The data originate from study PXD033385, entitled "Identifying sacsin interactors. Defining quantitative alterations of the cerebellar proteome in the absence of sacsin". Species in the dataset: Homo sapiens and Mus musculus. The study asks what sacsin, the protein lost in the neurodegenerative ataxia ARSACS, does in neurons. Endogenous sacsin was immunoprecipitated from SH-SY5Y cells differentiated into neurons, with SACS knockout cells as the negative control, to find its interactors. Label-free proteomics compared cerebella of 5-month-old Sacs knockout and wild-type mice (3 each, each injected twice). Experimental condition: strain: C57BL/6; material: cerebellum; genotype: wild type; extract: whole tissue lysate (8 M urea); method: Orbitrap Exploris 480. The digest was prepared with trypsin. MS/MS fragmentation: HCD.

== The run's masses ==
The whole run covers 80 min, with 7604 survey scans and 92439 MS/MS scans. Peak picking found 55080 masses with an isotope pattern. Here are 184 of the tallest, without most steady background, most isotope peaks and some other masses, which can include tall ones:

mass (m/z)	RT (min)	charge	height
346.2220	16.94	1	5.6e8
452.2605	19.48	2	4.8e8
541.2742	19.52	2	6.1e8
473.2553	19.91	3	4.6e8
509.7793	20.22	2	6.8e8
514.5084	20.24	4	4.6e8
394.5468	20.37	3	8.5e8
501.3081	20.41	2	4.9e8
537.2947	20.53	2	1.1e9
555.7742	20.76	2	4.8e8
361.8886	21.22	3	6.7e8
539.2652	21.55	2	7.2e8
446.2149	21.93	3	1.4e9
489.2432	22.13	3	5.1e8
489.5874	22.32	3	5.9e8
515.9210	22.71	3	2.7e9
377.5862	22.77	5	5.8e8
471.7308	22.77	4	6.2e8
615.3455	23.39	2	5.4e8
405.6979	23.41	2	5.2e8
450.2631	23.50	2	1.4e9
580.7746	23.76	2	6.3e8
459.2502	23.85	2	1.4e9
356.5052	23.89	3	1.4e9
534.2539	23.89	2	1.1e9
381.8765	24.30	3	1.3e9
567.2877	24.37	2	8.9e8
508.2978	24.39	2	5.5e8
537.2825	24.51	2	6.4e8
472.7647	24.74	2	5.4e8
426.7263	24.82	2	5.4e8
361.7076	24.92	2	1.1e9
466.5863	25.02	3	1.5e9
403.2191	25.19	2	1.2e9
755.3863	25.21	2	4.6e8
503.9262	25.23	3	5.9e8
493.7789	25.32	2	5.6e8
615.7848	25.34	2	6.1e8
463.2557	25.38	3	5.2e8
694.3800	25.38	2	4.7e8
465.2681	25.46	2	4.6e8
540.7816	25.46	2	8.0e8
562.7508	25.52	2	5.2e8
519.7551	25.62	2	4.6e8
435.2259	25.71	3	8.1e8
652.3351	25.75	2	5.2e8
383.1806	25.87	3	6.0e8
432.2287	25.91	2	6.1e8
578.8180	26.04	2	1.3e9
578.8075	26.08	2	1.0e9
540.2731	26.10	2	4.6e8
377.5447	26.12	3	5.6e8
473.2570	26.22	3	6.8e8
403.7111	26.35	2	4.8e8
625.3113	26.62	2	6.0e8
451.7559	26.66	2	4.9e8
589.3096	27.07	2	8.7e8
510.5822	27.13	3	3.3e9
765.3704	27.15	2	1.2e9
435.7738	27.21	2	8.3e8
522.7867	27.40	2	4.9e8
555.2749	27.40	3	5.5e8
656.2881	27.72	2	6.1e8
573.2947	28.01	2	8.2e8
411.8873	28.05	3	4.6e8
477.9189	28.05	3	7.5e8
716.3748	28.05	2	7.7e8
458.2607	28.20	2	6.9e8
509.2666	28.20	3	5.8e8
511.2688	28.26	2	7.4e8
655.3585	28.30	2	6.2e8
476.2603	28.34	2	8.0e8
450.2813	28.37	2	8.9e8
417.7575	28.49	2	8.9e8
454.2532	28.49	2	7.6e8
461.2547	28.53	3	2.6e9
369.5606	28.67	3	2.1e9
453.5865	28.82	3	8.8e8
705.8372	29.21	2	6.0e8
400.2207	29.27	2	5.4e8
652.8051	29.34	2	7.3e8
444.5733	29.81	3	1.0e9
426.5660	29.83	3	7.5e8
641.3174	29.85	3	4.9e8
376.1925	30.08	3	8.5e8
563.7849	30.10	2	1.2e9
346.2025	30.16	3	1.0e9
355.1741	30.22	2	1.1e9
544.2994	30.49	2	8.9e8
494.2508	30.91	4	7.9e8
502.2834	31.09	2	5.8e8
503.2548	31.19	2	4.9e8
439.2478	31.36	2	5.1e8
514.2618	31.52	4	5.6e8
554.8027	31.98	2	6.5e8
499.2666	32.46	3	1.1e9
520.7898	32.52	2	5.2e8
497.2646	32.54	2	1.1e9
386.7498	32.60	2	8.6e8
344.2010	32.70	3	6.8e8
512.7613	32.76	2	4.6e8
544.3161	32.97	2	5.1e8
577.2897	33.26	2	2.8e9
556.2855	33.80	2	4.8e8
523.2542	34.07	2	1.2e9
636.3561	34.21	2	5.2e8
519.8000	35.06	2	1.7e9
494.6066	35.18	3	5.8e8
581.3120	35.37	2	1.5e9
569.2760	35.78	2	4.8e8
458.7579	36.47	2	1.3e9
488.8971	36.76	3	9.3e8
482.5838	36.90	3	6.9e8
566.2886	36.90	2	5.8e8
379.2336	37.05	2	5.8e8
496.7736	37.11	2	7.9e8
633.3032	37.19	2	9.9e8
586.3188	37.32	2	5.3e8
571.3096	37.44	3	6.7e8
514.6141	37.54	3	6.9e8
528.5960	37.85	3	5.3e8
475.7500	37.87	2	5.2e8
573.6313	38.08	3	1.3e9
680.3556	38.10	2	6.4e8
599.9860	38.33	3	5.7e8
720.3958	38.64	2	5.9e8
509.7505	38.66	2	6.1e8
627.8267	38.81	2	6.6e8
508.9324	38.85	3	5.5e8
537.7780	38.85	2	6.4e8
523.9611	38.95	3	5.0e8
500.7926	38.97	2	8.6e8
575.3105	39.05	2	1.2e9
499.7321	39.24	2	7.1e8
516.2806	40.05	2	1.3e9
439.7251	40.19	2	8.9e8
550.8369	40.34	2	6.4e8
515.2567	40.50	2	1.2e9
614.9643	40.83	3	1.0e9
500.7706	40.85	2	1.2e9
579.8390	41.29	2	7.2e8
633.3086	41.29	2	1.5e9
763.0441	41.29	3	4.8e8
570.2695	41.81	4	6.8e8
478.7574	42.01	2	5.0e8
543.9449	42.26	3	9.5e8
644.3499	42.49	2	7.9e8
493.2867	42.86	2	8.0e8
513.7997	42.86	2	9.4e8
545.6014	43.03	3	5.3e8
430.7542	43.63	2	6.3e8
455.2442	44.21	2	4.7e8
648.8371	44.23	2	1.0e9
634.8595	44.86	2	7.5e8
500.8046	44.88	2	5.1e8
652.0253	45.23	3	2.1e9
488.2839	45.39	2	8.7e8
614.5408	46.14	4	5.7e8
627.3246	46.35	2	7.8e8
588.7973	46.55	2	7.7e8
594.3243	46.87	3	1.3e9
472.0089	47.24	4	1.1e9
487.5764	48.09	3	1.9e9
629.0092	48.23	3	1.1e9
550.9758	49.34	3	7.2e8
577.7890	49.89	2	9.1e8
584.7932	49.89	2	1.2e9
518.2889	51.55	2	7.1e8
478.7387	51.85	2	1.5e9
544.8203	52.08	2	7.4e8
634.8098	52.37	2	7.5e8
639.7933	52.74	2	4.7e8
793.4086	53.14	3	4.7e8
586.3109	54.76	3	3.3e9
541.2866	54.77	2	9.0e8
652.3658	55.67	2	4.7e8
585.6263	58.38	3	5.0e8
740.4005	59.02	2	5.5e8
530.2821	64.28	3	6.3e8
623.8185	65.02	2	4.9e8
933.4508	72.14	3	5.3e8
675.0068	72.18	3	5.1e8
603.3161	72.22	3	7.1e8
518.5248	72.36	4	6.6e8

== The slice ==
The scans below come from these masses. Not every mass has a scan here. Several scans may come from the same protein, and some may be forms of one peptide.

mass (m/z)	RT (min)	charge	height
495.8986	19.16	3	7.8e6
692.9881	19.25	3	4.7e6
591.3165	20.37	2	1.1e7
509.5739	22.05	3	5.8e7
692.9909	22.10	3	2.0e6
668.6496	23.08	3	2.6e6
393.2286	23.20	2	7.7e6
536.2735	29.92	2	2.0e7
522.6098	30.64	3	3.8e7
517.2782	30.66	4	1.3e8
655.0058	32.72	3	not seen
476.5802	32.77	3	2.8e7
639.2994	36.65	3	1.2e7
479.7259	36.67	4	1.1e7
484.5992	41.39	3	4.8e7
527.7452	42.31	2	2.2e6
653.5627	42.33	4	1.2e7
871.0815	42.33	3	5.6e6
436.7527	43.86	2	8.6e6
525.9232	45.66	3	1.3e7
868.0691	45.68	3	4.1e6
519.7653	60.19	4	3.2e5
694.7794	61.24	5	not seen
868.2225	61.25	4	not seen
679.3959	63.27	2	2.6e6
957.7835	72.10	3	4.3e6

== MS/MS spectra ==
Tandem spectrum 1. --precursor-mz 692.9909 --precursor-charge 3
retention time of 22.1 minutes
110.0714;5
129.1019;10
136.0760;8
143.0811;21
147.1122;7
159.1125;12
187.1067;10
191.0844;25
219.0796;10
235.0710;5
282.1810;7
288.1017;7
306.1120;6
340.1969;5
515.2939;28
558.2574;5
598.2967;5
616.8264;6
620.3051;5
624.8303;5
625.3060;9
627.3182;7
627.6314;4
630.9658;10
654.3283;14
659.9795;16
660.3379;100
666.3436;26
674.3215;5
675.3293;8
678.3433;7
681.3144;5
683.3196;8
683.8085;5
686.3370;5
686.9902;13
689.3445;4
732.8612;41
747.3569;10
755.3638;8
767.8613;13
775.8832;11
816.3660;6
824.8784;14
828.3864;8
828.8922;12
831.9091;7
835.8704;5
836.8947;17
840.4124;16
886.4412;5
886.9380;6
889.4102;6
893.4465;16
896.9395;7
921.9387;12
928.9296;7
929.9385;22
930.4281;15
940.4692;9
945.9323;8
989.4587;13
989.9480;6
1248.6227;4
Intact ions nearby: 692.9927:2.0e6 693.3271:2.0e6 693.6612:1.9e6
Putative peptide: SMSVYC[Carbamidomethyl]TP[Oxidation]NKPSRTSMSK (0.30); SMSVYC[Carbamidomethyl]TPNKPSRTSM[Oxidation]SK (0.05)
Source protein: Sarcoplasmic/endoplasmic reticulum calcium ATPase 2 (Atp2a2, O55143), if the peptide is right
Peak identities under the best match:
y1-H2O+ 129.1019
immonium Y 136.0760
y1+ 147.1122
a2+ 191.0844
b2+ 219.0796
b3-H2O+ 288.1017
b3+ 306.1120
internal-NKP 340.1969
y11++ 624.8303
y12-H2O++ 666.3436
prec-H2O+++ 686.9902
y13++ 755.3638
y14-NH3++ 828.3864
y14-NH3++ isotope 828.8922
y14++ 836.8947
y15++ 886.4412
y15++ isotope 886.9380
y8+ 893.4465
y16++ 929.9385
y11+ 1248.6227

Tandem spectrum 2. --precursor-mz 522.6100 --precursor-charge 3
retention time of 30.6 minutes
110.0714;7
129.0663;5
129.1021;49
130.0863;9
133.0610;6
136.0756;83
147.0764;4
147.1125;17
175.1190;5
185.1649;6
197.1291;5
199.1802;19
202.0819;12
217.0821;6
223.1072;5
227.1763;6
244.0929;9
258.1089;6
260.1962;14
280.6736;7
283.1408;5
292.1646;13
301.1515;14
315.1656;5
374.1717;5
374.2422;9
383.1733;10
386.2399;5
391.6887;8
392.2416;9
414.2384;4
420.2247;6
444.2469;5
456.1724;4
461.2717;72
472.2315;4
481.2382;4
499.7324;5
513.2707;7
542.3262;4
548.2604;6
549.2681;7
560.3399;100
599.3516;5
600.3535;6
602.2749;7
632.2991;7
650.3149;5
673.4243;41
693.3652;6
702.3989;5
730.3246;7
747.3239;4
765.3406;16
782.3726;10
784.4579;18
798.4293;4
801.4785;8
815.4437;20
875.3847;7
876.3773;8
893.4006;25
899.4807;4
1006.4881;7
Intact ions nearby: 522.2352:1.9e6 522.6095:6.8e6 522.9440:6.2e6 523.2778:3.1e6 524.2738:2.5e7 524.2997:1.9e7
Putative peptide: YKQETDQLVSNLK (0.99)
Source protein: Unconventional myosin-Va (Myo5a, Q99104)
Peak identities:
y1-H2O+ 129.1021
y1-NH3+ 130.0863
immonium Y 136.0756
y1+ 147.1125
internal-SN 202.0819
internal-TD 217.0821
internal-DQ 244.0929
internal-QE 258.1089
y2+ 260.1962
y5++ 280.6736
internal-VSN-H2O 283.1408
b2+ 292.1646
internal-VSN 301.1515
internal-SNL 315.1656
b6-H2O++ 374.1717
y3+ 374.2422
b6++ 383.1733
y7-H2O++ 392.2416
b3+ 420.2247
y4-NH3+ 444.2469
y4+ 461.2717
y5-H2O+ 542.3262
b4+ 549.2681
y5+ 560.3399
b5-H2O+ 632.2991
b5+ 650.3149
y6+ 673.4243
y12-NH3++ 693.3652
b6-H2O+ 747.3239
b6+ 765.3406
y7-NH3+ 784.4579
y7+ 801.4785
b7-H2O+ 875.3847
b7-NH3+ 876.3773
b7+ 893.4006
y8-NH3+ 899.4807
b8+ 1006.4881

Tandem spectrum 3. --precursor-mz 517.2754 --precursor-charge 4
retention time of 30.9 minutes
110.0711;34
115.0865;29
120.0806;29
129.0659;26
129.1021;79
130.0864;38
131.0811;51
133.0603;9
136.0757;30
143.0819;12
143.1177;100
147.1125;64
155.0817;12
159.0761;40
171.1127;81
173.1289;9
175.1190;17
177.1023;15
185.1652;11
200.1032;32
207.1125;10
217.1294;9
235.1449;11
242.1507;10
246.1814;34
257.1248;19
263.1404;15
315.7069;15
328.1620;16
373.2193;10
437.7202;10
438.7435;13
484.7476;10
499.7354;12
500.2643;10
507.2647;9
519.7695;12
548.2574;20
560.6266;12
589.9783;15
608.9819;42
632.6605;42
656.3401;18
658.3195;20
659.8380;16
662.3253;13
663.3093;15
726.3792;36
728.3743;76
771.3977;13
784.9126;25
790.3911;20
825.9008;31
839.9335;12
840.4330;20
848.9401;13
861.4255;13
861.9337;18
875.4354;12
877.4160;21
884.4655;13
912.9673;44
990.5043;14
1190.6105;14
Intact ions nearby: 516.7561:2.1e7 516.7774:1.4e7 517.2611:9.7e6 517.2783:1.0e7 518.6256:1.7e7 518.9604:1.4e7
Putative peptide: VAAGAQIHQSLLC[Carbamidomethyl]DRAEVK (0.99)
Source protein: Translation initiation factor eIF2B subunit epsilon (Eif2b5, Q8CHW4)
Peak identities:
immonium H 110.0711
internal-AA-CO 115.0865
internal-AG 129.0659
y1-H2O+ 129.1021
y1-NH3+ 130.0864
internal-AA 143.0819
a2+ 143.1177
y1+ 147.1125
b2+ 171.1127
internal-AQ 200.1032
b3+ 242.1507
y2+ 246.1814
internal-GAQ 257.1248
internal-AGAQ 328.1620
b9++ 438.7435
internal-QIHQ 507.2647
y15+++ 589.9783
y16+++ 608.9819
y17+++ 632.6605
y18+++ 656.3401
y11++ 659.8380
y12++ 728.3743
y13++ 784.9126
y14-H2O++ 839.9335
y14-NH3++ 840.4330
y14++ 848.9401
y7+ 877.4160
y15++ 884.4655
y16++ 912.9673
y8+ 990.5043
y10+ 1190.6105

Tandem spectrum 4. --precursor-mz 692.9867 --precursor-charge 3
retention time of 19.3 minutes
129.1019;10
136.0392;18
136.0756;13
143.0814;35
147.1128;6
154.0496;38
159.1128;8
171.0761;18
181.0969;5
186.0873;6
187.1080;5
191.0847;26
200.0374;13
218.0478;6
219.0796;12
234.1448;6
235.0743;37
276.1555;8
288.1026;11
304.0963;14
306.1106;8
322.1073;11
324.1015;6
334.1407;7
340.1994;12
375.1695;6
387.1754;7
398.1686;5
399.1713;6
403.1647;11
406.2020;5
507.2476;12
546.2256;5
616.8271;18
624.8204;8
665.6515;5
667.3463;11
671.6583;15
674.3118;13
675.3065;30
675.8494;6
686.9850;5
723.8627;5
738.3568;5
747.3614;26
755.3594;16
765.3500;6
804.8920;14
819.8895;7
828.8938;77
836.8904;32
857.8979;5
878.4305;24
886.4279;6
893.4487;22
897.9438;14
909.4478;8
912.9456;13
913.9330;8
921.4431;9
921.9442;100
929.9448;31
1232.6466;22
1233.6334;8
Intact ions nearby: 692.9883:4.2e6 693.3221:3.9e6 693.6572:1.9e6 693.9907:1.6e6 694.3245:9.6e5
Putative peptide: SM[Oxidation]SVYC[Carbamidomethyl]TPNKPSRTSMSK (0.99)
Source protein: Sarcoplasmic/endoplasmic reticulum calcium ATPase 2 (Atp2a2, O55143)
Peak identities:
y1-H2O+ 129.1019
immonium Y 136.0756
y1+ 147.1128
internal-SV-CO 159.1128
b2-CH4SO+ 171.0761
internal-SV 187.1080
internal-SM-CO 191.0847
internal-SM 219.0796
y2+ 234.1448
b2+ 235.0743
internal-SMS-H2O 288.1026
b3-H2O+ 304.0963
internal-SMS 306.1106
b3+ 322.1073
internal-YC[Carbamidomethyl] 324.1015
internal-M[Oxidation]SV 334.1407
internal-PNK 340.1994
b4-H2O+ 403.1647
y11++ 616.8271
y12++ 667.3463
prec-CH4SO+++ 671.6583
prec-H2O+++ 686.9850
y13-H2O++ 738.3568
y13++ 747.3614
y14-H2O++ 819.8895
y14++ 828.8938
y15++ 878.4305
y8+ 893.4487
y16-H2O++ 912.9456
y16++ 921.9442
y11+ 1232.6466

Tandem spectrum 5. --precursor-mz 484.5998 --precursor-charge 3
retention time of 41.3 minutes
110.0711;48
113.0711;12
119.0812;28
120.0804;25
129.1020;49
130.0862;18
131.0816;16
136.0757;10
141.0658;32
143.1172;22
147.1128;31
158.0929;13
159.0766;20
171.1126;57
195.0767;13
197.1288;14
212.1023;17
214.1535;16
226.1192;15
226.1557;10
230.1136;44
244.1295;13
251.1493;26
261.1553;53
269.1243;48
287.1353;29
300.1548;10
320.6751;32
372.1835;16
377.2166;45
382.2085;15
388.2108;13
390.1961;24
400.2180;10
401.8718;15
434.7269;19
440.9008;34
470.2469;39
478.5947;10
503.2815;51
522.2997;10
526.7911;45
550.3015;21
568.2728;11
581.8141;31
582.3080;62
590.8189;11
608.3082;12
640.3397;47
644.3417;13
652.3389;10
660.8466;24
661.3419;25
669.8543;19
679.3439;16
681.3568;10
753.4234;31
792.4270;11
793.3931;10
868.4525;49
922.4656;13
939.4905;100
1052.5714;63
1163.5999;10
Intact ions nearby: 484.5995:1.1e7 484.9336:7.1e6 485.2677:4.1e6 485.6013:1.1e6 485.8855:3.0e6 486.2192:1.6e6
Putative peptide: LGTQLADLHLENK (0.99)
Source protein: Ketosamine-3-kinase (Fn3krp, Q8K274)
Peak identities:
immonium H 110.0711
y1-H2O+ 129.1020
y1-NH3+ 130.0862
y2++ 131.0816
internal-GT-H2O 141.0658
a2+ 143.1172
y1+ 147.1128
internal-GT 159.0766
b2+ 171.1126
internal-TQ-H2O 212.1023
internal-TQ 230.1136
y2-NH3+ 244.1295
internal-LH 251.1493
y2+ 261.1553
internal-GTQ-H2O 269.1243
internal-GTQ 287.1353
internal-LAD 300.1548
y5++ 320.6751
y3-H2O+ 372.1835
y6++ 377.2166
b4-H2O+ 382.2085
y3+ 390.1961
b4+ 400.2180
y7++ 434.7269
y8++ 470.2469
prec-H2O+++ 478.5947
y4+ 503.2815
y9++ 526.7911
y10-H2O++ 581.8141
y10-NH3++ 582.3080
y10++ 590.8189
y5+ 640.3397
b12-H2O++ 644.3417
y12-H2O++ 660.8466
y12-NH3++ 661.3419
y12++ 669.8543
b7-H2O+ 681.3568
y6+ 753.4234
y7+ 868.4525
y8-NH3+ 922.4656
y8+ 939.4905
y9+ 1052.5714
y10-NH3+ 1163.5999

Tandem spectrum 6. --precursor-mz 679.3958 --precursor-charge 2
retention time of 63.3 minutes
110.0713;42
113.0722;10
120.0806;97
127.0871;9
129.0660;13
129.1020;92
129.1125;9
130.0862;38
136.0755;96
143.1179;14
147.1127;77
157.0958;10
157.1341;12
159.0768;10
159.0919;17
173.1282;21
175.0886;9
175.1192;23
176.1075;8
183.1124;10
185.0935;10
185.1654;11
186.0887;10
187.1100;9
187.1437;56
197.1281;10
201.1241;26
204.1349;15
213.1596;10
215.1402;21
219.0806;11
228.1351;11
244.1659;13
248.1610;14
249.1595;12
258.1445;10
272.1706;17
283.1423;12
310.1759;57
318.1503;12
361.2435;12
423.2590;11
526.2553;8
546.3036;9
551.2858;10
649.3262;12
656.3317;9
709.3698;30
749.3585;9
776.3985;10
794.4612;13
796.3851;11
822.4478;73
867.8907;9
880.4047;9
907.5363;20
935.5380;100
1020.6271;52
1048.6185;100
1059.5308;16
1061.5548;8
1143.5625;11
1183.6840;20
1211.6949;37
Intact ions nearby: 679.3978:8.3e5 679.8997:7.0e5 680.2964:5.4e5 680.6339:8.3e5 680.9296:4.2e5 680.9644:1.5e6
Putative peptide: RLFEYILLYK (0.99)
Source protein: Mammalian ependymin-related protein 1 (Epdr1, Q99M71)
Peak identities:
immonium F 120.0806
y1-H2O+ 129.1020
a1+ 129.1125
y1-NH3+ 130.0862
immonium Y 136.0755
y1+ 147.1127
y2+ 310.1759
y3+ 423.2590
b4+ 546.3036
b5+ 709.3698
a6+ 794.4612
b6+ 822.4478
a7+ 907.5363
b7+ 935.5380
a8+ 1020.6271
b8+ 1048.6185
y9-H2O+ 1183.6840
b9+ 1211.6949

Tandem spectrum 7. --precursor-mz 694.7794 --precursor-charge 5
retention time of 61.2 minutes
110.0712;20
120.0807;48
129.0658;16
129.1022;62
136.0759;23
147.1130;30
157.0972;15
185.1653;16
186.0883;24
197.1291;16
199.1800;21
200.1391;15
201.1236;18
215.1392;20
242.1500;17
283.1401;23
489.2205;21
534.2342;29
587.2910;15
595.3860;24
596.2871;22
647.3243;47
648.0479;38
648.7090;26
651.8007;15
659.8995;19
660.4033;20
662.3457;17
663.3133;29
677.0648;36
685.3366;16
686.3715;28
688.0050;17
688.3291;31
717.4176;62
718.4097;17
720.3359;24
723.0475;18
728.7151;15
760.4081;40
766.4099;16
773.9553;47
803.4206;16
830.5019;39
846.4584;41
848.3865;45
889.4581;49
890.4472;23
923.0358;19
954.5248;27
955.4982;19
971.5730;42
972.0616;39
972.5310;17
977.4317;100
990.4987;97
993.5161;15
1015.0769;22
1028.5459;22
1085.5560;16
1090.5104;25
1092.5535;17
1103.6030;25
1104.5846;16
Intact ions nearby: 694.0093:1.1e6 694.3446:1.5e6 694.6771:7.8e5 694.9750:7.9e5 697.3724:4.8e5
Putative peptide: KIGELEVGQMENISPGQIIDEPIRPVNIPRK (0.90)
Source protein: Unconventional myosin-Va (Myo5a, Q99104)
Peak identities:
y1-H2O+ 129.1022
y1+ 147.1130
internal-PGQ 283.1401
y10++ 595.3860
y17+++ 648.0479
y11++ 659.8995
y11++ isotope 660.4033
y18+++ 677.0648
y12++ 717.4176
y13++ 773.9553
y14++ 830.5019
y16++ 923.0358
b9+ 954.5248
y17++ 971.5730
y18++ 1015.0769
b10+ 1085.5560
Likely interfering peptide: RFEETGQELTELLEEEK, charge 3, m/z 694.01; its peaks: y5+ 647.3243, b5+ 663.3133, b6+ 720.3359, y6+ 760.4081, b7+ 848.3865, y7+ 889.4581, b8+ 977.4317, y8+ 990.4987, b9+ 1090.5104

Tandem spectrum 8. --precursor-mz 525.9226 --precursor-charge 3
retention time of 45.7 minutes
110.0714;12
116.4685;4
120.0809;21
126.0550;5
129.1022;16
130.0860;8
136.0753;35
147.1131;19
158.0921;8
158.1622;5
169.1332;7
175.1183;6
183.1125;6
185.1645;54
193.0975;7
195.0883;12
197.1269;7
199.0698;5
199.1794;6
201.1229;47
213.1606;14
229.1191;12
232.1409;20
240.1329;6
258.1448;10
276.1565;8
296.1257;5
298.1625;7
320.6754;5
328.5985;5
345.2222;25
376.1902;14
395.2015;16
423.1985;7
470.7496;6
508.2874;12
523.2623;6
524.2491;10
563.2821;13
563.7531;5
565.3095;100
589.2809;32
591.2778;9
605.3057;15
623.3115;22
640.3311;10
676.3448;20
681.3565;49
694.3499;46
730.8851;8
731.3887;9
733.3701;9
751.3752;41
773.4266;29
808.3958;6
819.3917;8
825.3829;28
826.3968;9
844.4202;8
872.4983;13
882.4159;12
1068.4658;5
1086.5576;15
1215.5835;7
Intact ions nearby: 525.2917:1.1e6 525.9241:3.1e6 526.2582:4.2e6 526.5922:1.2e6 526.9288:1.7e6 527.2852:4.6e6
Putative peptide: DLGHTVQMEGYLGR (0.99)
Source protein: Spectrin beta chain (Sptb, Q3UGX2)
Peak identities:
immonium H 110.0714
immonium Y 136.0753
y1-NH3+ 158.0921
y1+ 175.1183
internal-GH 195.0883
a2+ 201.1229
b2+ 229.1191
y2+ 232.1409
a3+ 258.1448
y3+ 345.2222
b7++ 376.1902
a4+ 395.2015
b4+ 423.1985
y4+ 508.2874
b5+ 524.2491
y5+ 565.3095
b6-H2O+ 605.3057
b6+ 623.3115
y6-H2O+ 676.3448
y6+ 694.3499
b7-H2O+ 733.3701
b7+ 751.3752
y7+ 825.3829
b8+ 882.4159
b10+ 1068.4658

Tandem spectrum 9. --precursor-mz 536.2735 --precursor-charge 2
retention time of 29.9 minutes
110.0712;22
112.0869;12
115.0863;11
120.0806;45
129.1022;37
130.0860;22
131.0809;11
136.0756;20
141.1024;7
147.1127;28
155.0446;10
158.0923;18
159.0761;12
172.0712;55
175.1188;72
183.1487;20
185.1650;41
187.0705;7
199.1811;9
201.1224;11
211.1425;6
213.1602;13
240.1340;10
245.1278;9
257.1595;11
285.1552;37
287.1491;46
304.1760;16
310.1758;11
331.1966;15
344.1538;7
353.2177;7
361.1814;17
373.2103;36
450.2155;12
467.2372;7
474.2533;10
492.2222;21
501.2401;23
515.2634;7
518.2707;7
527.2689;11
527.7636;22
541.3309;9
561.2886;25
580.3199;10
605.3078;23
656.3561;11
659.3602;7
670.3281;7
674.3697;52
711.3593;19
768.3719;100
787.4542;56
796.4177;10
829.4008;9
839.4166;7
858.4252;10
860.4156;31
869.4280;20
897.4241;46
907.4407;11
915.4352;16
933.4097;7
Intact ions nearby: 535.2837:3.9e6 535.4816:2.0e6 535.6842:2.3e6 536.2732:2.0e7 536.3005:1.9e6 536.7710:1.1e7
Putative peptide: FRYLMGER (0.99)
Source protein: L-lactate dehydrogenase A chain (Ldha, P06151)
Peak identities:
immonium R-NH3 112.0869
immonium F 120.0806
immonium Y 136.0756
y1-NH3+ 158.0923
y1+ 175.1188
b2-NH3+ 287.1491
b2+ 304.1760
y3-NH3+ 344.1538
y3+ 361.1814
b3-NH3+ 450.2155
b3+ 467.2372
y4+ 492.2222
prec-H2O++ 527.2689
prec-NH3++ 527.7636
b4+ 580.3199
y5+ 605.3078
b5+ 711.3593
b6+ 768.3719
a7+ 869.4280
b7+ 897.4241
y7-NH3+ 907.4407

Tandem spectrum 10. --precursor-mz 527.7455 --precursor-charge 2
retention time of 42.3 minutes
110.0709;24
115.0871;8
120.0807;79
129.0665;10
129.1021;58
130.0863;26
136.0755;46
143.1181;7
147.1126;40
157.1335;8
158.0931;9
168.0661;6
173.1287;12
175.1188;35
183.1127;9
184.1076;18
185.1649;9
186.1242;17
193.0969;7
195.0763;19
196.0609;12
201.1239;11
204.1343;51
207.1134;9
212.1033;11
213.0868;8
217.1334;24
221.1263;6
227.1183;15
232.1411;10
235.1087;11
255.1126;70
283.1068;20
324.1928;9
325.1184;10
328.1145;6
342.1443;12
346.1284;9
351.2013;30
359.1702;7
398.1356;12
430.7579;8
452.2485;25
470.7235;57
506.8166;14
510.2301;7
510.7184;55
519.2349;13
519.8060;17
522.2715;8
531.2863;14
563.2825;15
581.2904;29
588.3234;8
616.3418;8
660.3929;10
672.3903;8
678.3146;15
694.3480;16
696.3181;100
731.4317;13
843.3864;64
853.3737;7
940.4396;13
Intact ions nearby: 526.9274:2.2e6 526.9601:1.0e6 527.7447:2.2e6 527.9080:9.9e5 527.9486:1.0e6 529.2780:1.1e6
Putative peptide: NPFDETFGK (0.99)
Source protein: Inner nuclear membrane protein Man1 (Lemd3, Q9WU40)
Peak identities:
immonium F 120.0807
y1-H2O+ 129.1021
y1-NH3+ 130.0863
y1+ 147.1126
a2+ 184.1076
y2-H2O+ 186.1242
b2-NH3+ 195.0763
y2+ 204.1343
b2+ 212.1033
b3-NH3+ 342.1443
y3+ 351.2013
b3+ 359.1702
y4+ 452.2485
y8++ 470.7235
prec-NH3++ 519.2349
y5-H2O+ 563.2825
y5+ 581.2904
y6-H2O+ 678.3146
y6+ 696.3181
y7+ 843.3864
y8+ 940.4396

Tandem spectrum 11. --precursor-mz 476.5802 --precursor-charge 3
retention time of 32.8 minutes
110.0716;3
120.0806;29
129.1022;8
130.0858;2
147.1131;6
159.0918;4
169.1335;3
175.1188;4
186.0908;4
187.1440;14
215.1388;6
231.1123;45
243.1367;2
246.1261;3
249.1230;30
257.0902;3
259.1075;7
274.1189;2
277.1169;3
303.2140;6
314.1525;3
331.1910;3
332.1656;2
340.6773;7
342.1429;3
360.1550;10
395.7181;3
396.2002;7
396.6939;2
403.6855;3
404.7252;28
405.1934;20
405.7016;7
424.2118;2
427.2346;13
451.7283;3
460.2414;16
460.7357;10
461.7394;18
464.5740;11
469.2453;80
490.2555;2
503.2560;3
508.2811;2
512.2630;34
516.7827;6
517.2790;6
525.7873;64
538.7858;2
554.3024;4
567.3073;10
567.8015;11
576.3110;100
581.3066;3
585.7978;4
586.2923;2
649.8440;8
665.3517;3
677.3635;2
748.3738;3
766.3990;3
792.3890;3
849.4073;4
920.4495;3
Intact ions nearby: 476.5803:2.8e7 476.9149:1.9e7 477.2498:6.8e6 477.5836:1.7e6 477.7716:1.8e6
Putative peptide: EFTLEFSRDRK (0.99)
Source protein: Sarcoplasmic/endoplasmic reticulum calcium ATPase 2 (Atp2a2, O55143) (or a close relative)
Peak identities:
immonium F 120.0806
y1-H2O+ 129.1022
y1-NH3+ 130.0858
y1+ 147.1131
internal-TL-CO 187.1440
internal-TL 215.1388
a2+ 249.1230
b2-H2O+ 259.1075
b2+ 277.1169
y2+ 303.2140
y5++ 331.1910
b3-H2O+ 360.1550
y6-H2O++ 395.7181
y6++ 404.7252
y7-H2O++ 460.2414
y7-NH3++ 460.7357
y7++ 469.2453
y8-H2O++ 516.7827
y8-NH3++ 517.2790
y8++ 525.7873
y9-H2O++ 567.3073
y9-NH3++ 567.8015
y9++ 576.3110
y10++ 649.8440
y7-NH3+ 920.4495

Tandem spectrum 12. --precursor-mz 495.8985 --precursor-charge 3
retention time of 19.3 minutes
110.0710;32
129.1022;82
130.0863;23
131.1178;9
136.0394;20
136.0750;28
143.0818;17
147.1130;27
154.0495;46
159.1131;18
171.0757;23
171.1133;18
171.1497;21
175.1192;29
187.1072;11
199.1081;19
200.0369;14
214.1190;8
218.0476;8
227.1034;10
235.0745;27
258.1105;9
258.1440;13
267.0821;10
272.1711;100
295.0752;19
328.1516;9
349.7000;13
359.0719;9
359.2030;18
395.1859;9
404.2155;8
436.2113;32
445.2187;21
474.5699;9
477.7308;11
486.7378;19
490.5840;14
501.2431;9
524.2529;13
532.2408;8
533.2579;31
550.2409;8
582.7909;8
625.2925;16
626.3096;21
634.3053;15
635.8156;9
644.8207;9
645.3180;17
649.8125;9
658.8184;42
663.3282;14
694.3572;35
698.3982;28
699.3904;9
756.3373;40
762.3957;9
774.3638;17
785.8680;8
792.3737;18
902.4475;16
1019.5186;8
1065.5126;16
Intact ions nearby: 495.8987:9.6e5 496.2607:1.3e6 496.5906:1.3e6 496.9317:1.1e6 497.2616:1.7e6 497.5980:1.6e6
Relative to scan 4, the neutral mass is about 591.26 Da lighter. Shared peaks include that scan's b2+. Shifted by that mass, divided by the ion's charge: scan 4's y14++ to 533.2579 (y9++ here), y15++ to 582.7909 (y10++ here), y16++ to 626.3096 (y11++ here).
Putative peptide: SM[Oxidation]SVYCTPNKPSR (0.99)
Source protein: Sarcoplasmic/endoplasmic reticulum calcium ATPase 2 (Atp2a2, O55143)
Peak identities:
immonium Y 136.0750
b2-CH4SO+ 171.0757
y1+ 175.1192
b2+ 235.0745
y6++ 349.7000
y3+ 359.2030
y9-H2O++ 524.2529
y9++ 533.2579
y10++ 582.7909
y11++ 626.3096
y6+ 698.3982
y8+ 902.4475
y9+ 1065.5126

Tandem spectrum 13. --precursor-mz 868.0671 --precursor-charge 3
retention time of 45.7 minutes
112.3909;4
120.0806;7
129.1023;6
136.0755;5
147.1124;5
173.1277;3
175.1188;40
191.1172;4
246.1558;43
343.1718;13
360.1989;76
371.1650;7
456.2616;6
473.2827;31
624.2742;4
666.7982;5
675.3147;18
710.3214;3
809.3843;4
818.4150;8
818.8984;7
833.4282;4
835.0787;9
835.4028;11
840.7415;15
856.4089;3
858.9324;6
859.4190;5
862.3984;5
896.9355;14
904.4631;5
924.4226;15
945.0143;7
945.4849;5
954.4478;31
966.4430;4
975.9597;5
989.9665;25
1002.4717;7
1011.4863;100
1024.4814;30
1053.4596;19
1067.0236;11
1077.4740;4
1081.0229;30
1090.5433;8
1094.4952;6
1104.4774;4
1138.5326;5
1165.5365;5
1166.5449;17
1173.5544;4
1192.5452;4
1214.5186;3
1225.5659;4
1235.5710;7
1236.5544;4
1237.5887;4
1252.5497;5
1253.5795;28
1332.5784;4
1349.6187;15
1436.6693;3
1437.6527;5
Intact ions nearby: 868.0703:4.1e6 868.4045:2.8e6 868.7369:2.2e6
Putative peptide: AFTGREFDELSPSAQRDAC[Trioxidation]LNAR (0.90)
Source protein: Sarcoplasmic/endoplasmic reticulum calcium ATPase 2 (Atp2a2, O55143)
Peak identities:
immonium F 120.0806
y1+ 175.1188
a2+ 191.1172
y2+ 246.1558
y3-NH3+ 343.1718
y3+ 360.1989
y4-NH3+ 456.2616
y4+ 473.2827
y5+ 624.2742
y12-NH3++ 666.7982
y12++ 675.3147
b13-H2O++ 710.3214
b7+ 809.3843
prec-NH3+++ 862.3984
b16++ 896.9355
b8+ 924.4226
b17++ 954.4478
y8+ 966.4430
b18++ 989.9665
b9+ 1053.4596
y9-NH3+ 1077.4740
y9+ 1094.4952
y10+ 1165.5365
b10+ 1166.5449
y21++ 1192.5452
b11-H2O+ 1235.5710
b11-NH3+ 1236.5544
b11+ 1253.5795
y12-NH3+ 1332.5784
y12+ 1349.6187
y13+ 1436.6693
b13+ 1437.6527

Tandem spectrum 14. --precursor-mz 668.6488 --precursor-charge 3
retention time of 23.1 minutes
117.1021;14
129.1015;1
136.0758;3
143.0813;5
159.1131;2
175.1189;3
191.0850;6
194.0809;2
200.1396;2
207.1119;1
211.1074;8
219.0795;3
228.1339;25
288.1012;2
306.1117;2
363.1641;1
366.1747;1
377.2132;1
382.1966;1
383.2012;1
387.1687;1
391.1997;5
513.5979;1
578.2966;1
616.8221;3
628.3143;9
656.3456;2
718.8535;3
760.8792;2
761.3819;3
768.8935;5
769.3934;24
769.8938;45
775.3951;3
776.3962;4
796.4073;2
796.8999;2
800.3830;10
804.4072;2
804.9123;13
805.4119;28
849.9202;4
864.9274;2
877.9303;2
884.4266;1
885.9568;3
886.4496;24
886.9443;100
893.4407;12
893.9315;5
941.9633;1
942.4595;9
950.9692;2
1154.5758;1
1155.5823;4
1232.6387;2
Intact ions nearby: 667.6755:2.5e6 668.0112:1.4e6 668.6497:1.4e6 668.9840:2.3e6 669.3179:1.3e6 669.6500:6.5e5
Against scan 4, this peptide measures about 73.01 Da lighter. The peaks in common include that scan's y8+, y11+ and y11++.
Putative peptide: SMSVYCTPNKPSRTSMSK (0.90)
Source protein: Sarcoplasmic/endoplasmic reticulum calcium ATPase 2 (Atp2a2, O55143)
Peak identities:
y1-H2O+ 129.1015
immonium Y 136.0758
a2+ 191.0850
b2+ 219.0795
b3-H2O+ 288.1012
b3+ 306.1117
b4-H2O+ 387.1687
y11++ 616.8221
y13++ 718.8535
y7+ 796.4073
y14++ 800.3830
y15++ 849.9202
y16-H2O++ 884.4266
y8+ 893.4407
y11+ 1232.6387

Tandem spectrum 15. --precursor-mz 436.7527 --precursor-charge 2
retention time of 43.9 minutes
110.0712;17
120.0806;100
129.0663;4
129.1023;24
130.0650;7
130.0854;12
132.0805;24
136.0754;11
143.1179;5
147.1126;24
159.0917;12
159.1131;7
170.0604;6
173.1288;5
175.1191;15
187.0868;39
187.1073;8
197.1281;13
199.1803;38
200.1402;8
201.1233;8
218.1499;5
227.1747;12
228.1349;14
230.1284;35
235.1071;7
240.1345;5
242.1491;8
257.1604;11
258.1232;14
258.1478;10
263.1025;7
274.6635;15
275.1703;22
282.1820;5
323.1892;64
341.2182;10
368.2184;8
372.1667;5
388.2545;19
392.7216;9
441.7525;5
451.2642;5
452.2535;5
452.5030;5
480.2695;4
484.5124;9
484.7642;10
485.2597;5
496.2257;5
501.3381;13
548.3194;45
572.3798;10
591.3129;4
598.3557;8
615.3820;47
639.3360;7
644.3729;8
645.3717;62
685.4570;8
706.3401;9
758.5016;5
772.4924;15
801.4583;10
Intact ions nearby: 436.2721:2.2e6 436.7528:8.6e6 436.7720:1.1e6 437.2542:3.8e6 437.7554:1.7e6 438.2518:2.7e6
Putative peptide: AWNLLQK (0.99)
Source protein: Bifunctional coenzyme A synthase (Coasy, Q9DBL7)
Peak identities:
y1-H2O+ 129.1023
y1-NH3+ 130.0854
y1+ 147.1126
immonium W 159.0917
a2+ 230.1284
y2-H2O+ 257.1604
b2+ 258.1232
y2-NH3+ 258.1478
y2+ 275.1703
internal-NLL 341.2182
b3+ 372.1667
y3+ 388.2545
y6-NH3++ 392.7216
y4+ 501.3381
y5-NH3+ 598.3557
y5+ 615.3820
y6+ 801.4583

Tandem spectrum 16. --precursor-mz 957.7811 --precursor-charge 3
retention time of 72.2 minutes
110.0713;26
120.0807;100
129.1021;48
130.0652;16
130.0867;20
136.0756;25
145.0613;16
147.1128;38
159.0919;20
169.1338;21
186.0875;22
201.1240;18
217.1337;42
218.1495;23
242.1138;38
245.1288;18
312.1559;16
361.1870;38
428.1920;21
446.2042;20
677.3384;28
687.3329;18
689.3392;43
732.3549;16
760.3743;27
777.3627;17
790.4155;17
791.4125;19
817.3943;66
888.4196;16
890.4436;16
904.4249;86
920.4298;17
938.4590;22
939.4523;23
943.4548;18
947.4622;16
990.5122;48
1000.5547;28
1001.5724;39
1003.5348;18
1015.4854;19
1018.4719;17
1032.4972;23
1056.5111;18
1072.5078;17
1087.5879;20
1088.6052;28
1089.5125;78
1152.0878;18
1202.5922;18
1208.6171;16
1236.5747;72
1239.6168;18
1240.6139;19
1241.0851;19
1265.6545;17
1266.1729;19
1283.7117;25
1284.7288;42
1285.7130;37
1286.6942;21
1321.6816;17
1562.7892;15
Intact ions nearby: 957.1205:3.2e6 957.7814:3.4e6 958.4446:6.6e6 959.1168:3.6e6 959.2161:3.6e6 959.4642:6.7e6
Putative peptide: SGPFGQVFRPDNFIFGQC[Carbamidomethyl]GAGNNWAK (0.90)
Source protein: Tubulin beta-8 chain (TUBB8, Q3ZCM7, Homo sapiens)
Peak identities:
immonium F 120.0807
y1-H2O+ 129.1021
y1-NH3+ 130.0867
b2+ 145.0613
y1+ 147.1128
immonium W 159.0919
internal-GAG 186.0875
y2-NH3+ 201.1240
y2+ 218.1495
b3+ 242.1138
b5-H2O+ 428.1920
b5+ 446.2042
y6+ 689.3392
y7+ 760.3743
y8+ 817.3943
b17-NH3++ 939.4523
b14+ 1562.7892

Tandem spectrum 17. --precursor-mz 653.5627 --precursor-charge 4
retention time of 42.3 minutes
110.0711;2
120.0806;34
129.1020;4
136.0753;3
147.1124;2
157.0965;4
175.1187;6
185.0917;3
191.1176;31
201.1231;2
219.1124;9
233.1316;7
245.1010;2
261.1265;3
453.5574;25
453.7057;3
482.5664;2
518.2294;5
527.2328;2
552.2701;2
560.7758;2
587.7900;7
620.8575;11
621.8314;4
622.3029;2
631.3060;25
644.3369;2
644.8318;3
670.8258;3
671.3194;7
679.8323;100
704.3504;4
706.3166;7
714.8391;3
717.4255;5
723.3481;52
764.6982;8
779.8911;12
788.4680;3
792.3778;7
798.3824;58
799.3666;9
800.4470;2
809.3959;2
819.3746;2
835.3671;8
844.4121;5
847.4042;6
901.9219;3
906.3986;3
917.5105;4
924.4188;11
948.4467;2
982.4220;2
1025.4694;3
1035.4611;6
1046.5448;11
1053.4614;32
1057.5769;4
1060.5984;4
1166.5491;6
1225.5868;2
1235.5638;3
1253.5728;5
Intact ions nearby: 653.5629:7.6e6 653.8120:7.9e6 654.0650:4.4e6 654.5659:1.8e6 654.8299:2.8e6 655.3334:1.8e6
Relative to scan 13, the neutral mass is about 9.04 Da heavier. Shared peaks include that scan's b7+, b8+, b9+, b10+, b11+ and y1+. Moved by the same mass, divided by the ion's charge: scan 13's y12++ to 679.8323.
Putative peptide: AFTGREFDELSPSAQRDAC[Carbamidomethyl]LNAR (0.99)
Source protein: Sarcoplasmic/endoplasmic reticulum calcium ATPase 2 (Atp2a2, O55143)
Peak identities:
immonium F 120.0806
internal-SP-CO 157.0965
y1+ 175.1187
internal-SP 185.0917
a2+ 191.1176
internal-LS 201.1231
b2+ 219.1124
y12+++ 453.5574
b8-H2O++ 453.7057
y13+++ 482.5664
b9-H2O++ 518.2294
b9++ 527.2328
y9++ 552.2701
y10++ 587.7900
y11-H2O++ 622.3029
y11++ 631.3060
y12-H2O++ 670.8258
y12-NH3++ 671.3194
y12++ 679.8323
y6+ 704.3504
y13-NH3++ 714.8391
y13++ 723.3481
y20+++ 764.6982
y14++ 779.8911
y21+++ 798.3824
b7+ 809.3959
y7+ 819.3746
y15++ 844.4121
y22+++ 847.4042
y16++ 901.9219
b8+ 924.4188
a9+ 1025.4694
b9-H2O+ 1035.4611
b9+ 1053.4614
b10+ 1166.5491
a11+ 1225.5868
b11-H2O+ 1235.5638
b11+ 1253.5728

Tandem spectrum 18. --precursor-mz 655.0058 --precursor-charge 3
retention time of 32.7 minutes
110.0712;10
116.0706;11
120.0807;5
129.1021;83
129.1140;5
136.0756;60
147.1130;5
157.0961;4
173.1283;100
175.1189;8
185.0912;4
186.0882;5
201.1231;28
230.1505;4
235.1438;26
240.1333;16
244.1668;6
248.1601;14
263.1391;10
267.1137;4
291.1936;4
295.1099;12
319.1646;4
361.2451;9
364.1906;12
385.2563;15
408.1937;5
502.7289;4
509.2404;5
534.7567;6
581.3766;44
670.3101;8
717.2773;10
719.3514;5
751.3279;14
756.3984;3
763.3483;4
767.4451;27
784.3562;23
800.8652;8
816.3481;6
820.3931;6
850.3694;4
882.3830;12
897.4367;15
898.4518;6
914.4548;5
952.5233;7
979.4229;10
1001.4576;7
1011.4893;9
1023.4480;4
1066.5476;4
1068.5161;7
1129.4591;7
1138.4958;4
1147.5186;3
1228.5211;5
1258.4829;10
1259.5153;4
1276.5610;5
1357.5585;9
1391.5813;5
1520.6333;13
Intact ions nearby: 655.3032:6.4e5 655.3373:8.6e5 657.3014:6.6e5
Putative peptide: SPADRDAALNGQGEPVPLR (0.99)
Source protein: MKIAA4127 protein (Bltp3a, Q570Z6)
Peak identities:
immonium R 129.1140
a2+ 157.0961
y1+ 175.1189
b2+ 185.0912
y5++ 291.1936
y3+ 385.2563
b5-H2O+ 509.2404
b11++ 534.7567
y5+ 581.3766
y7+ 767.4451
b8+ 784.3562
b9+ 897.4367
y9+ 952.5233
b10+ 1011.4893
y10+ 1066.5476
b11+ 1068.5161

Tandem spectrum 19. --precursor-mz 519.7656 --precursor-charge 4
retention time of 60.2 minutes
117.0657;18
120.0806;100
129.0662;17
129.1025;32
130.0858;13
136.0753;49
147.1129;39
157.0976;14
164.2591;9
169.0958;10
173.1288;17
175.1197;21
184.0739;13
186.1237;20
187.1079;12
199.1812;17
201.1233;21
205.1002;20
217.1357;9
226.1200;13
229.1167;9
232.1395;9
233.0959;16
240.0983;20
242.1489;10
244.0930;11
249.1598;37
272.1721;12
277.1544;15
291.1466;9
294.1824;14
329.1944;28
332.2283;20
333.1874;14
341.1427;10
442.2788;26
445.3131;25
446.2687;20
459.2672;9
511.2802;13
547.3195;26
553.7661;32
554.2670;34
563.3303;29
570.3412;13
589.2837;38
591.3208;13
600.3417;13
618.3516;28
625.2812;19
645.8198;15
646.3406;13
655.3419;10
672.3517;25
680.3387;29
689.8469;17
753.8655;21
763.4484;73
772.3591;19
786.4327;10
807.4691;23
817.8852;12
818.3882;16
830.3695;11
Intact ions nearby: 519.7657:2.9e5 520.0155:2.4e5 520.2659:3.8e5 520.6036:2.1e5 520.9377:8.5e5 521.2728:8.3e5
Putative peptide: SRDTDRFLDALSEQLGPR (0.90)
Source protein: Delphilin (Grid2ip, Q0QWG9)
Peak identities:
immonium F 120.0806
y1+ 175.1197
y2+ 272.1721
y3+ 329.1944
y4+ 442.2788
b9++ 553.7661
b9++ isotope 554.2670
y5+ 570.3412
b10++ 589.2837
b12-H2O++ 680.3387
b13++ 753.8655

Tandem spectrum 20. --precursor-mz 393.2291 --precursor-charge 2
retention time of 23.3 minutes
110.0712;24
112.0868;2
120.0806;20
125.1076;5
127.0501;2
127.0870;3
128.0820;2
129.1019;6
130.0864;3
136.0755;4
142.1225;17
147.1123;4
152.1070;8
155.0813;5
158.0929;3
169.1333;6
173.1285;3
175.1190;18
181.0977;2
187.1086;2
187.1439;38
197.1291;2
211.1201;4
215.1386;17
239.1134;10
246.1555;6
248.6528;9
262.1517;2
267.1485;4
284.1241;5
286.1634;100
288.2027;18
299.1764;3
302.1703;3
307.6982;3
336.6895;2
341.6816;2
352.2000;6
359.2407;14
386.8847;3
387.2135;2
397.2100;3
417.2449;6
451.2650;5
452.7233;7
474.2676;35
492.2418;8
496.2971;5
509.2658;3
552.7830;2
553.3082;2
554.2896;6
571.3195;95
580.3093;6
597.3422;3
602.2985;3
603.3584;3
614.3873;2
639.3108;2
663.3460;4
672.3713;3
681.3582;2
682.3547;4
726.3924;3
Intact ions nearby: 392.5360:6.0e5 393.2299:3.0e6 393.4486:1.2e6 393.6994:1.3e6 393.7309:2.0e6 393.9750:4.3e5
Putative peptide: LTPGELR (0.99)
Source protein: Delphilin (Grid2ip, Q0QWG9)
Peak identities:
immonium R-NH3 112.0868
internal-PG-CO 127.0870
internal-PG 155.0813
y1-NH3+ 158.0929
y1+ 175.1190
a2+ 187.1439
b2-H2O+ 197.1291
b2+ 215.1386
internal-PGE 284.1241
y5++ 286.1634
y2+ 288.2027
y6++ 336.6895
internal-PGEL 397.2100
y3+ 417.2449
y4+ 474.2676
y5-H2O+ 553.3082
y5-NH3+ 554.2896
y5+ 571.3195
y6+ 672.3713

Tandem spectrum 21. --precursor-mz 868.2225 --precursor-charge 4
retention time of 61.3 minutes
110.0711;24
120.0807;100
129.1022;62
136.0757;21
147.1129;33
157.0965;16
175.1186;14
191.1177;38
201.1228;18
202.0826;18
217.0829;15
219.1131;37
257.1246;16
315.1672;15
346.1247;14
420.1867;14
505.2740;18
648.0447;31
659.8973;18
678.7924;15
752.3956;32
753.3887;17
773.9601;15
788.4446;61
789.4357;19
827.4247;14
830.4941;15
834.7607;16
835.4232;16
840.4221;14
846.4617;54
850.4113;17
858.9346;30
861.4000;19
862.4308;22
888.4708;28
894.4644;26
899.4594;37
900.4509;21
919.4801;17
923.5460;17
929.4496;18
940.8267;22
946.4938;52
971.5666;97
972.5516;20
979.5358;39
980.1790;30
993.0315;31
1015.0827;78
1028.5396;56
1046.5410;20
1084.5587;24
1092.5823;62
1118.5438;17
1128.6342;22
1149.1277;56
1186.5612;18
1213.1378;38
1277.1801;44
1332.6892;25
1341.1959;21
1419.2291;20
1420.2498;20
Same neutral mass as scan 7, at another charge and at about the same time. Shared peaks include that scan's y1+, y11++, y13++, y14++, y17++, y17+++ and y18++.
Putative peptide: KIGELEVGQMENISPGQIIDEPIRPVNIPRK (0.60)
Source protein: Unconventional myosin-Va (Myo5a, Q99104), if the peptide is right
Peak identities:
y1-H2O+ 129.1022
y1+ 147.1129
y17+++ 648.0447
y11++ 659.8973
y13++ 773.9601
y14++ 830.4941
y17++ 971.5666
y18++ 1015.0827
y20++ 1128.6342

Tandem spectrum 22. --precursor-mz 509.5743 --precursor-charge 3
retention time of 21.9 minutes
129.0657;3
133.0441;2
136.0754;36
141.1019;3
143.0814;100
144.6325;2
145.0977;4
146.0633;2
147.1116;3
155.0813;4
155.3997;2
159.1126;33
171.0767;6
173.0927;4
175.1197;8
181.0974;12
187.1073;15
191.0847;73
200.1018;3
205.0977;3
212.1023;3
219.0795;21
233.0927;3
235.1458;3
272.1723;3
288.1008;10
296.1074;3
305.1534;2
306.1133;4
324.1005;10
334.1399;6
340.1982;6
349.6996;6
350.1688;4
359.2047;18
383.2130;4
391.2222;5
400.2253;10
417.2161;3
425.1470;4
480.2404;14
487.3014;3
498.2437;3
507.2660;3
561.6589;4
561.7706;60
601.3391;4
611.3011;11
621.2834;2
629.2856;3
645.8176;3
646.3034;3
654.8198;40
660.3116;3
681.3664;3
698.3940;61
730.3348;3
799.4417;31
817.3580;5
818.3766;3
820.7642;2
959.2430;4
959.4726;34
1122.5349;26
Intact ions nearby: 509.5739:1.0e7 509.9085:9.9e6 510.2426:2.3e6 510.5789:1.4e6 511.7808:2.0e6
Relative to scan 12, this peptide measures about 41.03 Da heavier. Shared peaks include that scan's y1+, y3+, y6+ and y6++.
Putative peptide: SMSVYC[Carbamidomethyl]TPNKPSR (0.99)
Source protein: Sarcoplasmic/endoplasmic reticulum calcium ATPase 2 (Atp2a2, O55143)
Peak identities:
immonium C(cam) 133.0441
immonium Y 136.0754
internal-SV-CO 159.1126
y1+ 175.1197
internal-SV 187.1073
a2+ 191.0847
internal-PN 212.1023
b2+ 219.0795
y4-H2O++ 235.1458
b3-H2O+ 288.1008
internal-YC[Carbamidomethyl]-CO 296.1074
b3+ 306.1133
internal-YC[Carbamidomethyl] 324.1005
internal-PNK 340.1982
y6++ 349.6996
internal-SVY 350.1688
y3+ 359.2047
y7-H2O++ 391.2222
y7++ 400.2253
internal-YC[Carbamidomethyl]T 425.1470
y8++ 480.2404
y4+ 487.3014
y9++ 561.7706
y5+ 601.3391
y10++ 611.3011
y11-H2O++ 645.8176
y11-NH3++ 646.3034
y11++ 654.8198
y6-NH3+ 681.3664
y6+ 698.3940
y7+ 799.4417
y8+ 959.4726
y9+ 1122.5349

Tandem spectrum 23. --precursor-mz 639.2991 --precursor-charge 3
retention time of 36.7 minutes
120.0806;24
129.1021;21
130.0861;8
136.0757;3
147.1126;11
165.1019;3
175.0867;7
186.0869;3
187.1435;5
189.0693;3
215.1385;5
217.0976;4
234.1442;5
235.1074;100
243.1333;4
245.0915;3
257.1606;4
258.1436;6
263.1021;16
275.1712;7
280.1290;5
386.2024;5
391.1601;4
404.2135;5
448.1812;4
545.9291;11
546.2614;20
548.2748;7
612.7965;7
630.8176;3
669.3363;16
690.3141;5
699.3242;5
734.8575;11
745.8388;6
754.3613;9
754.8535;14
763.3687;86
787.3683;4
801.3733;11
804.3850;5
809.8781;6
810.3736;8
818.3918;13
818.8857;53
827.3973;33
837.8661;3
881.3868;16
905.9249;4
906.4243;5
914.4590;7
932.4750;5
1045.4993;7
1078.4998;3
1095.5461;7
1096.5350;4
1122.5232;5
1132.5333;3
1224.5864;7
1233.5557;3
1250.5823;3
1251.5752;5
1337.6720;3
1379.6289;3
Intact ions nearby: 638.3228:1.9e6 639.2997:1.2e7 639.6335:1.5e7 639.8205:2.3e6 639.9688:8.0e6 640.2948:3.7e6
Putative peptide: DFQGMLEYKREDEQK (0.99)
Source protein: Unconventional myosin-Va (Myo5a, Q99104)
Peak identities:
immonium F 120.0806
y1-H2O+ 129.1021
y1-NH3+ 130.0861
immonium Y 136.0757
y1+ 147.1126
internal-QG 186.0869
internal-GM 189.0693
internal-LE-CO 215.1385
a2+ 235.1074
internal-LE 243.1333
b2-H2O+ 245.0915
y2-H2O+ 257.1606
y2-NH3+ 258.1436
b2+ 263.1021
y2+ 275.1712
y3-H2O+ 386.2024
b3+ 391.1601
y3+ 404.2135
b4+ 448.1812
y8++ 548.2748
y9++ 612.7965
y10++ 669.3363
b11++ 699.3242
y11++ 734.8575
y12-H2O++ 754.3613
y12-NH3++ 754.8535
y12++ 763.3687
y6+ 804.3850
y13-H2O++ 818.3918
y13-NH3++ 818.8857
y13++ 827.3973
y7-H2O+ 914.4590
y7+ 932.4750
y8+ 1095.5461
y9+ 1224.5864
b10-NH3+ 1251.5752
y10+ 1337.6720
b11-H2O+ 1379.6289

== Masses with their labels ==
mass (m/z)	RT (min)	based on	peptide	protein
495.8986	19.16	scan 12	SM[Oxidation]SVYCTPNKPSR	Atp2a2
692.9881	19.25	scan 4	SM[Oxidation]SVYC[Carbamidomethyl]TPNKPSRTSMSK	Atp2a2
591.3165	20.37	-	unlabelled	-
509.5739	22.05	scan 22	SMSVYC[Carbamidomethyl]TPNKPSR	Atp2a2
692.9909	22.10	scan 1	SMSVYC[Carbamidomethyl]TP[Oxidation]NKPSRTSMSK (only a guess)	Atp2a2, if the peptide is right
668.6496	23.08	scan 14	SMSVYCTPNKPSRTSMSK	Atp2a2
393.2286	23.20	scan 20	LTPGELR	Grid2ip
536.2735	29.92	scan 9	FRYLMGER	Ldha
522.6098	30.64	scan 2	YKQETDQLVSNLK	Myo5a
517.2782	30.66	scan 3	VAAGAQIHQSLLC[Carbamidomethyl]DRAEVK	Eif2b5
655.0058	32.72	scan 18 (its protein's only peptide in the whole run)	SPADRDAALNGQGEPVPLR	Bltp3a (rests on one peptide)
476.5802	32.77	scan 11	EFTLEFSRDRK	Atp2a2 (or a close relative)
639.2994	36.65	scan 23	DFQGMLEYKREDEQK	Myo5a
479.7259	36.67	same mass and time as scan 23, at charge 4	DFQGMLEYKREDEQK	Myo5a
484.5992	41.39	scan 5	LGTQLADLHLENK	Fn3krp
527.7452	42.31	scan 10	NPFDETFGK	Lemd3
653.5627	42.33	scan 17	AFTGREFDELSPSAQRDAC[Carbamidomethyl]LNAR	Atp2a2
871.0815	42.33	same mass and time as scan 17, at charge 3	AFTGREFDELSPSAQRDAC[Carbamidomethyl]LNAR	Atp2a2
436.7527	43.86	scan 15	AWNLLQK	Coasy
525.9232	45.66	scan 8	DLGHTVQMEGYLGR	Sptb
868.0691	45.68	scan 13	AFTGREFDELSPSAQRDAC[Trioxidation]LNAR	Atp2a2
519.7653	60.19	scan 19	SRDTDRFLDALSEQLGPR	Grid2ip
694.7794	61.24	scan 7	KIGELEVGQMENISPGQIIDEPIRPVNIPRK	Myo5a
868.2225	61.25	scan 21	KIGELEVGQMENISPGQIIDEPIRPVNIPRK (uncertain)	Myo5a, if the peptide is right
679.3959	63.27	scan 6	RLFEYILLYK	Epdr1
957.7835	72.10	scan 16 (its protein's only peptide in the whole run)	SGPFGQVFRPDNFIFGQC[Carbamidomethyl]GAGNNWAK	TUBB8 (rests on one peptide)

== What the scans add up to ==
- Scans 2, 7 and 23: 3 peptides of Unconventional myosin-Va (Myo5a, Q99104). These scans cover residues 1016-1028, 1437-1467 and 1470-1484 of its 1853 residues. Scan 21 may belong here too.
- Scans 4, 11, 12, 13, 14, 17 and 22: 4 peptides of Sarcoplasmic/endoplasmic reticulum calcium ATPase 2 (Atp2a2, O55143). These scans cover residues 482-510 and 651-673 of its 1044 residues. 1 of the peptides could also come from a close relative. Scan 1 may belong here too.
- Scans 19 and 20: 2 peptides of Delphilin (Grid2ip, Q0QWG9). These scans cover residues 668-685 and 904-910 of its 1203 residues.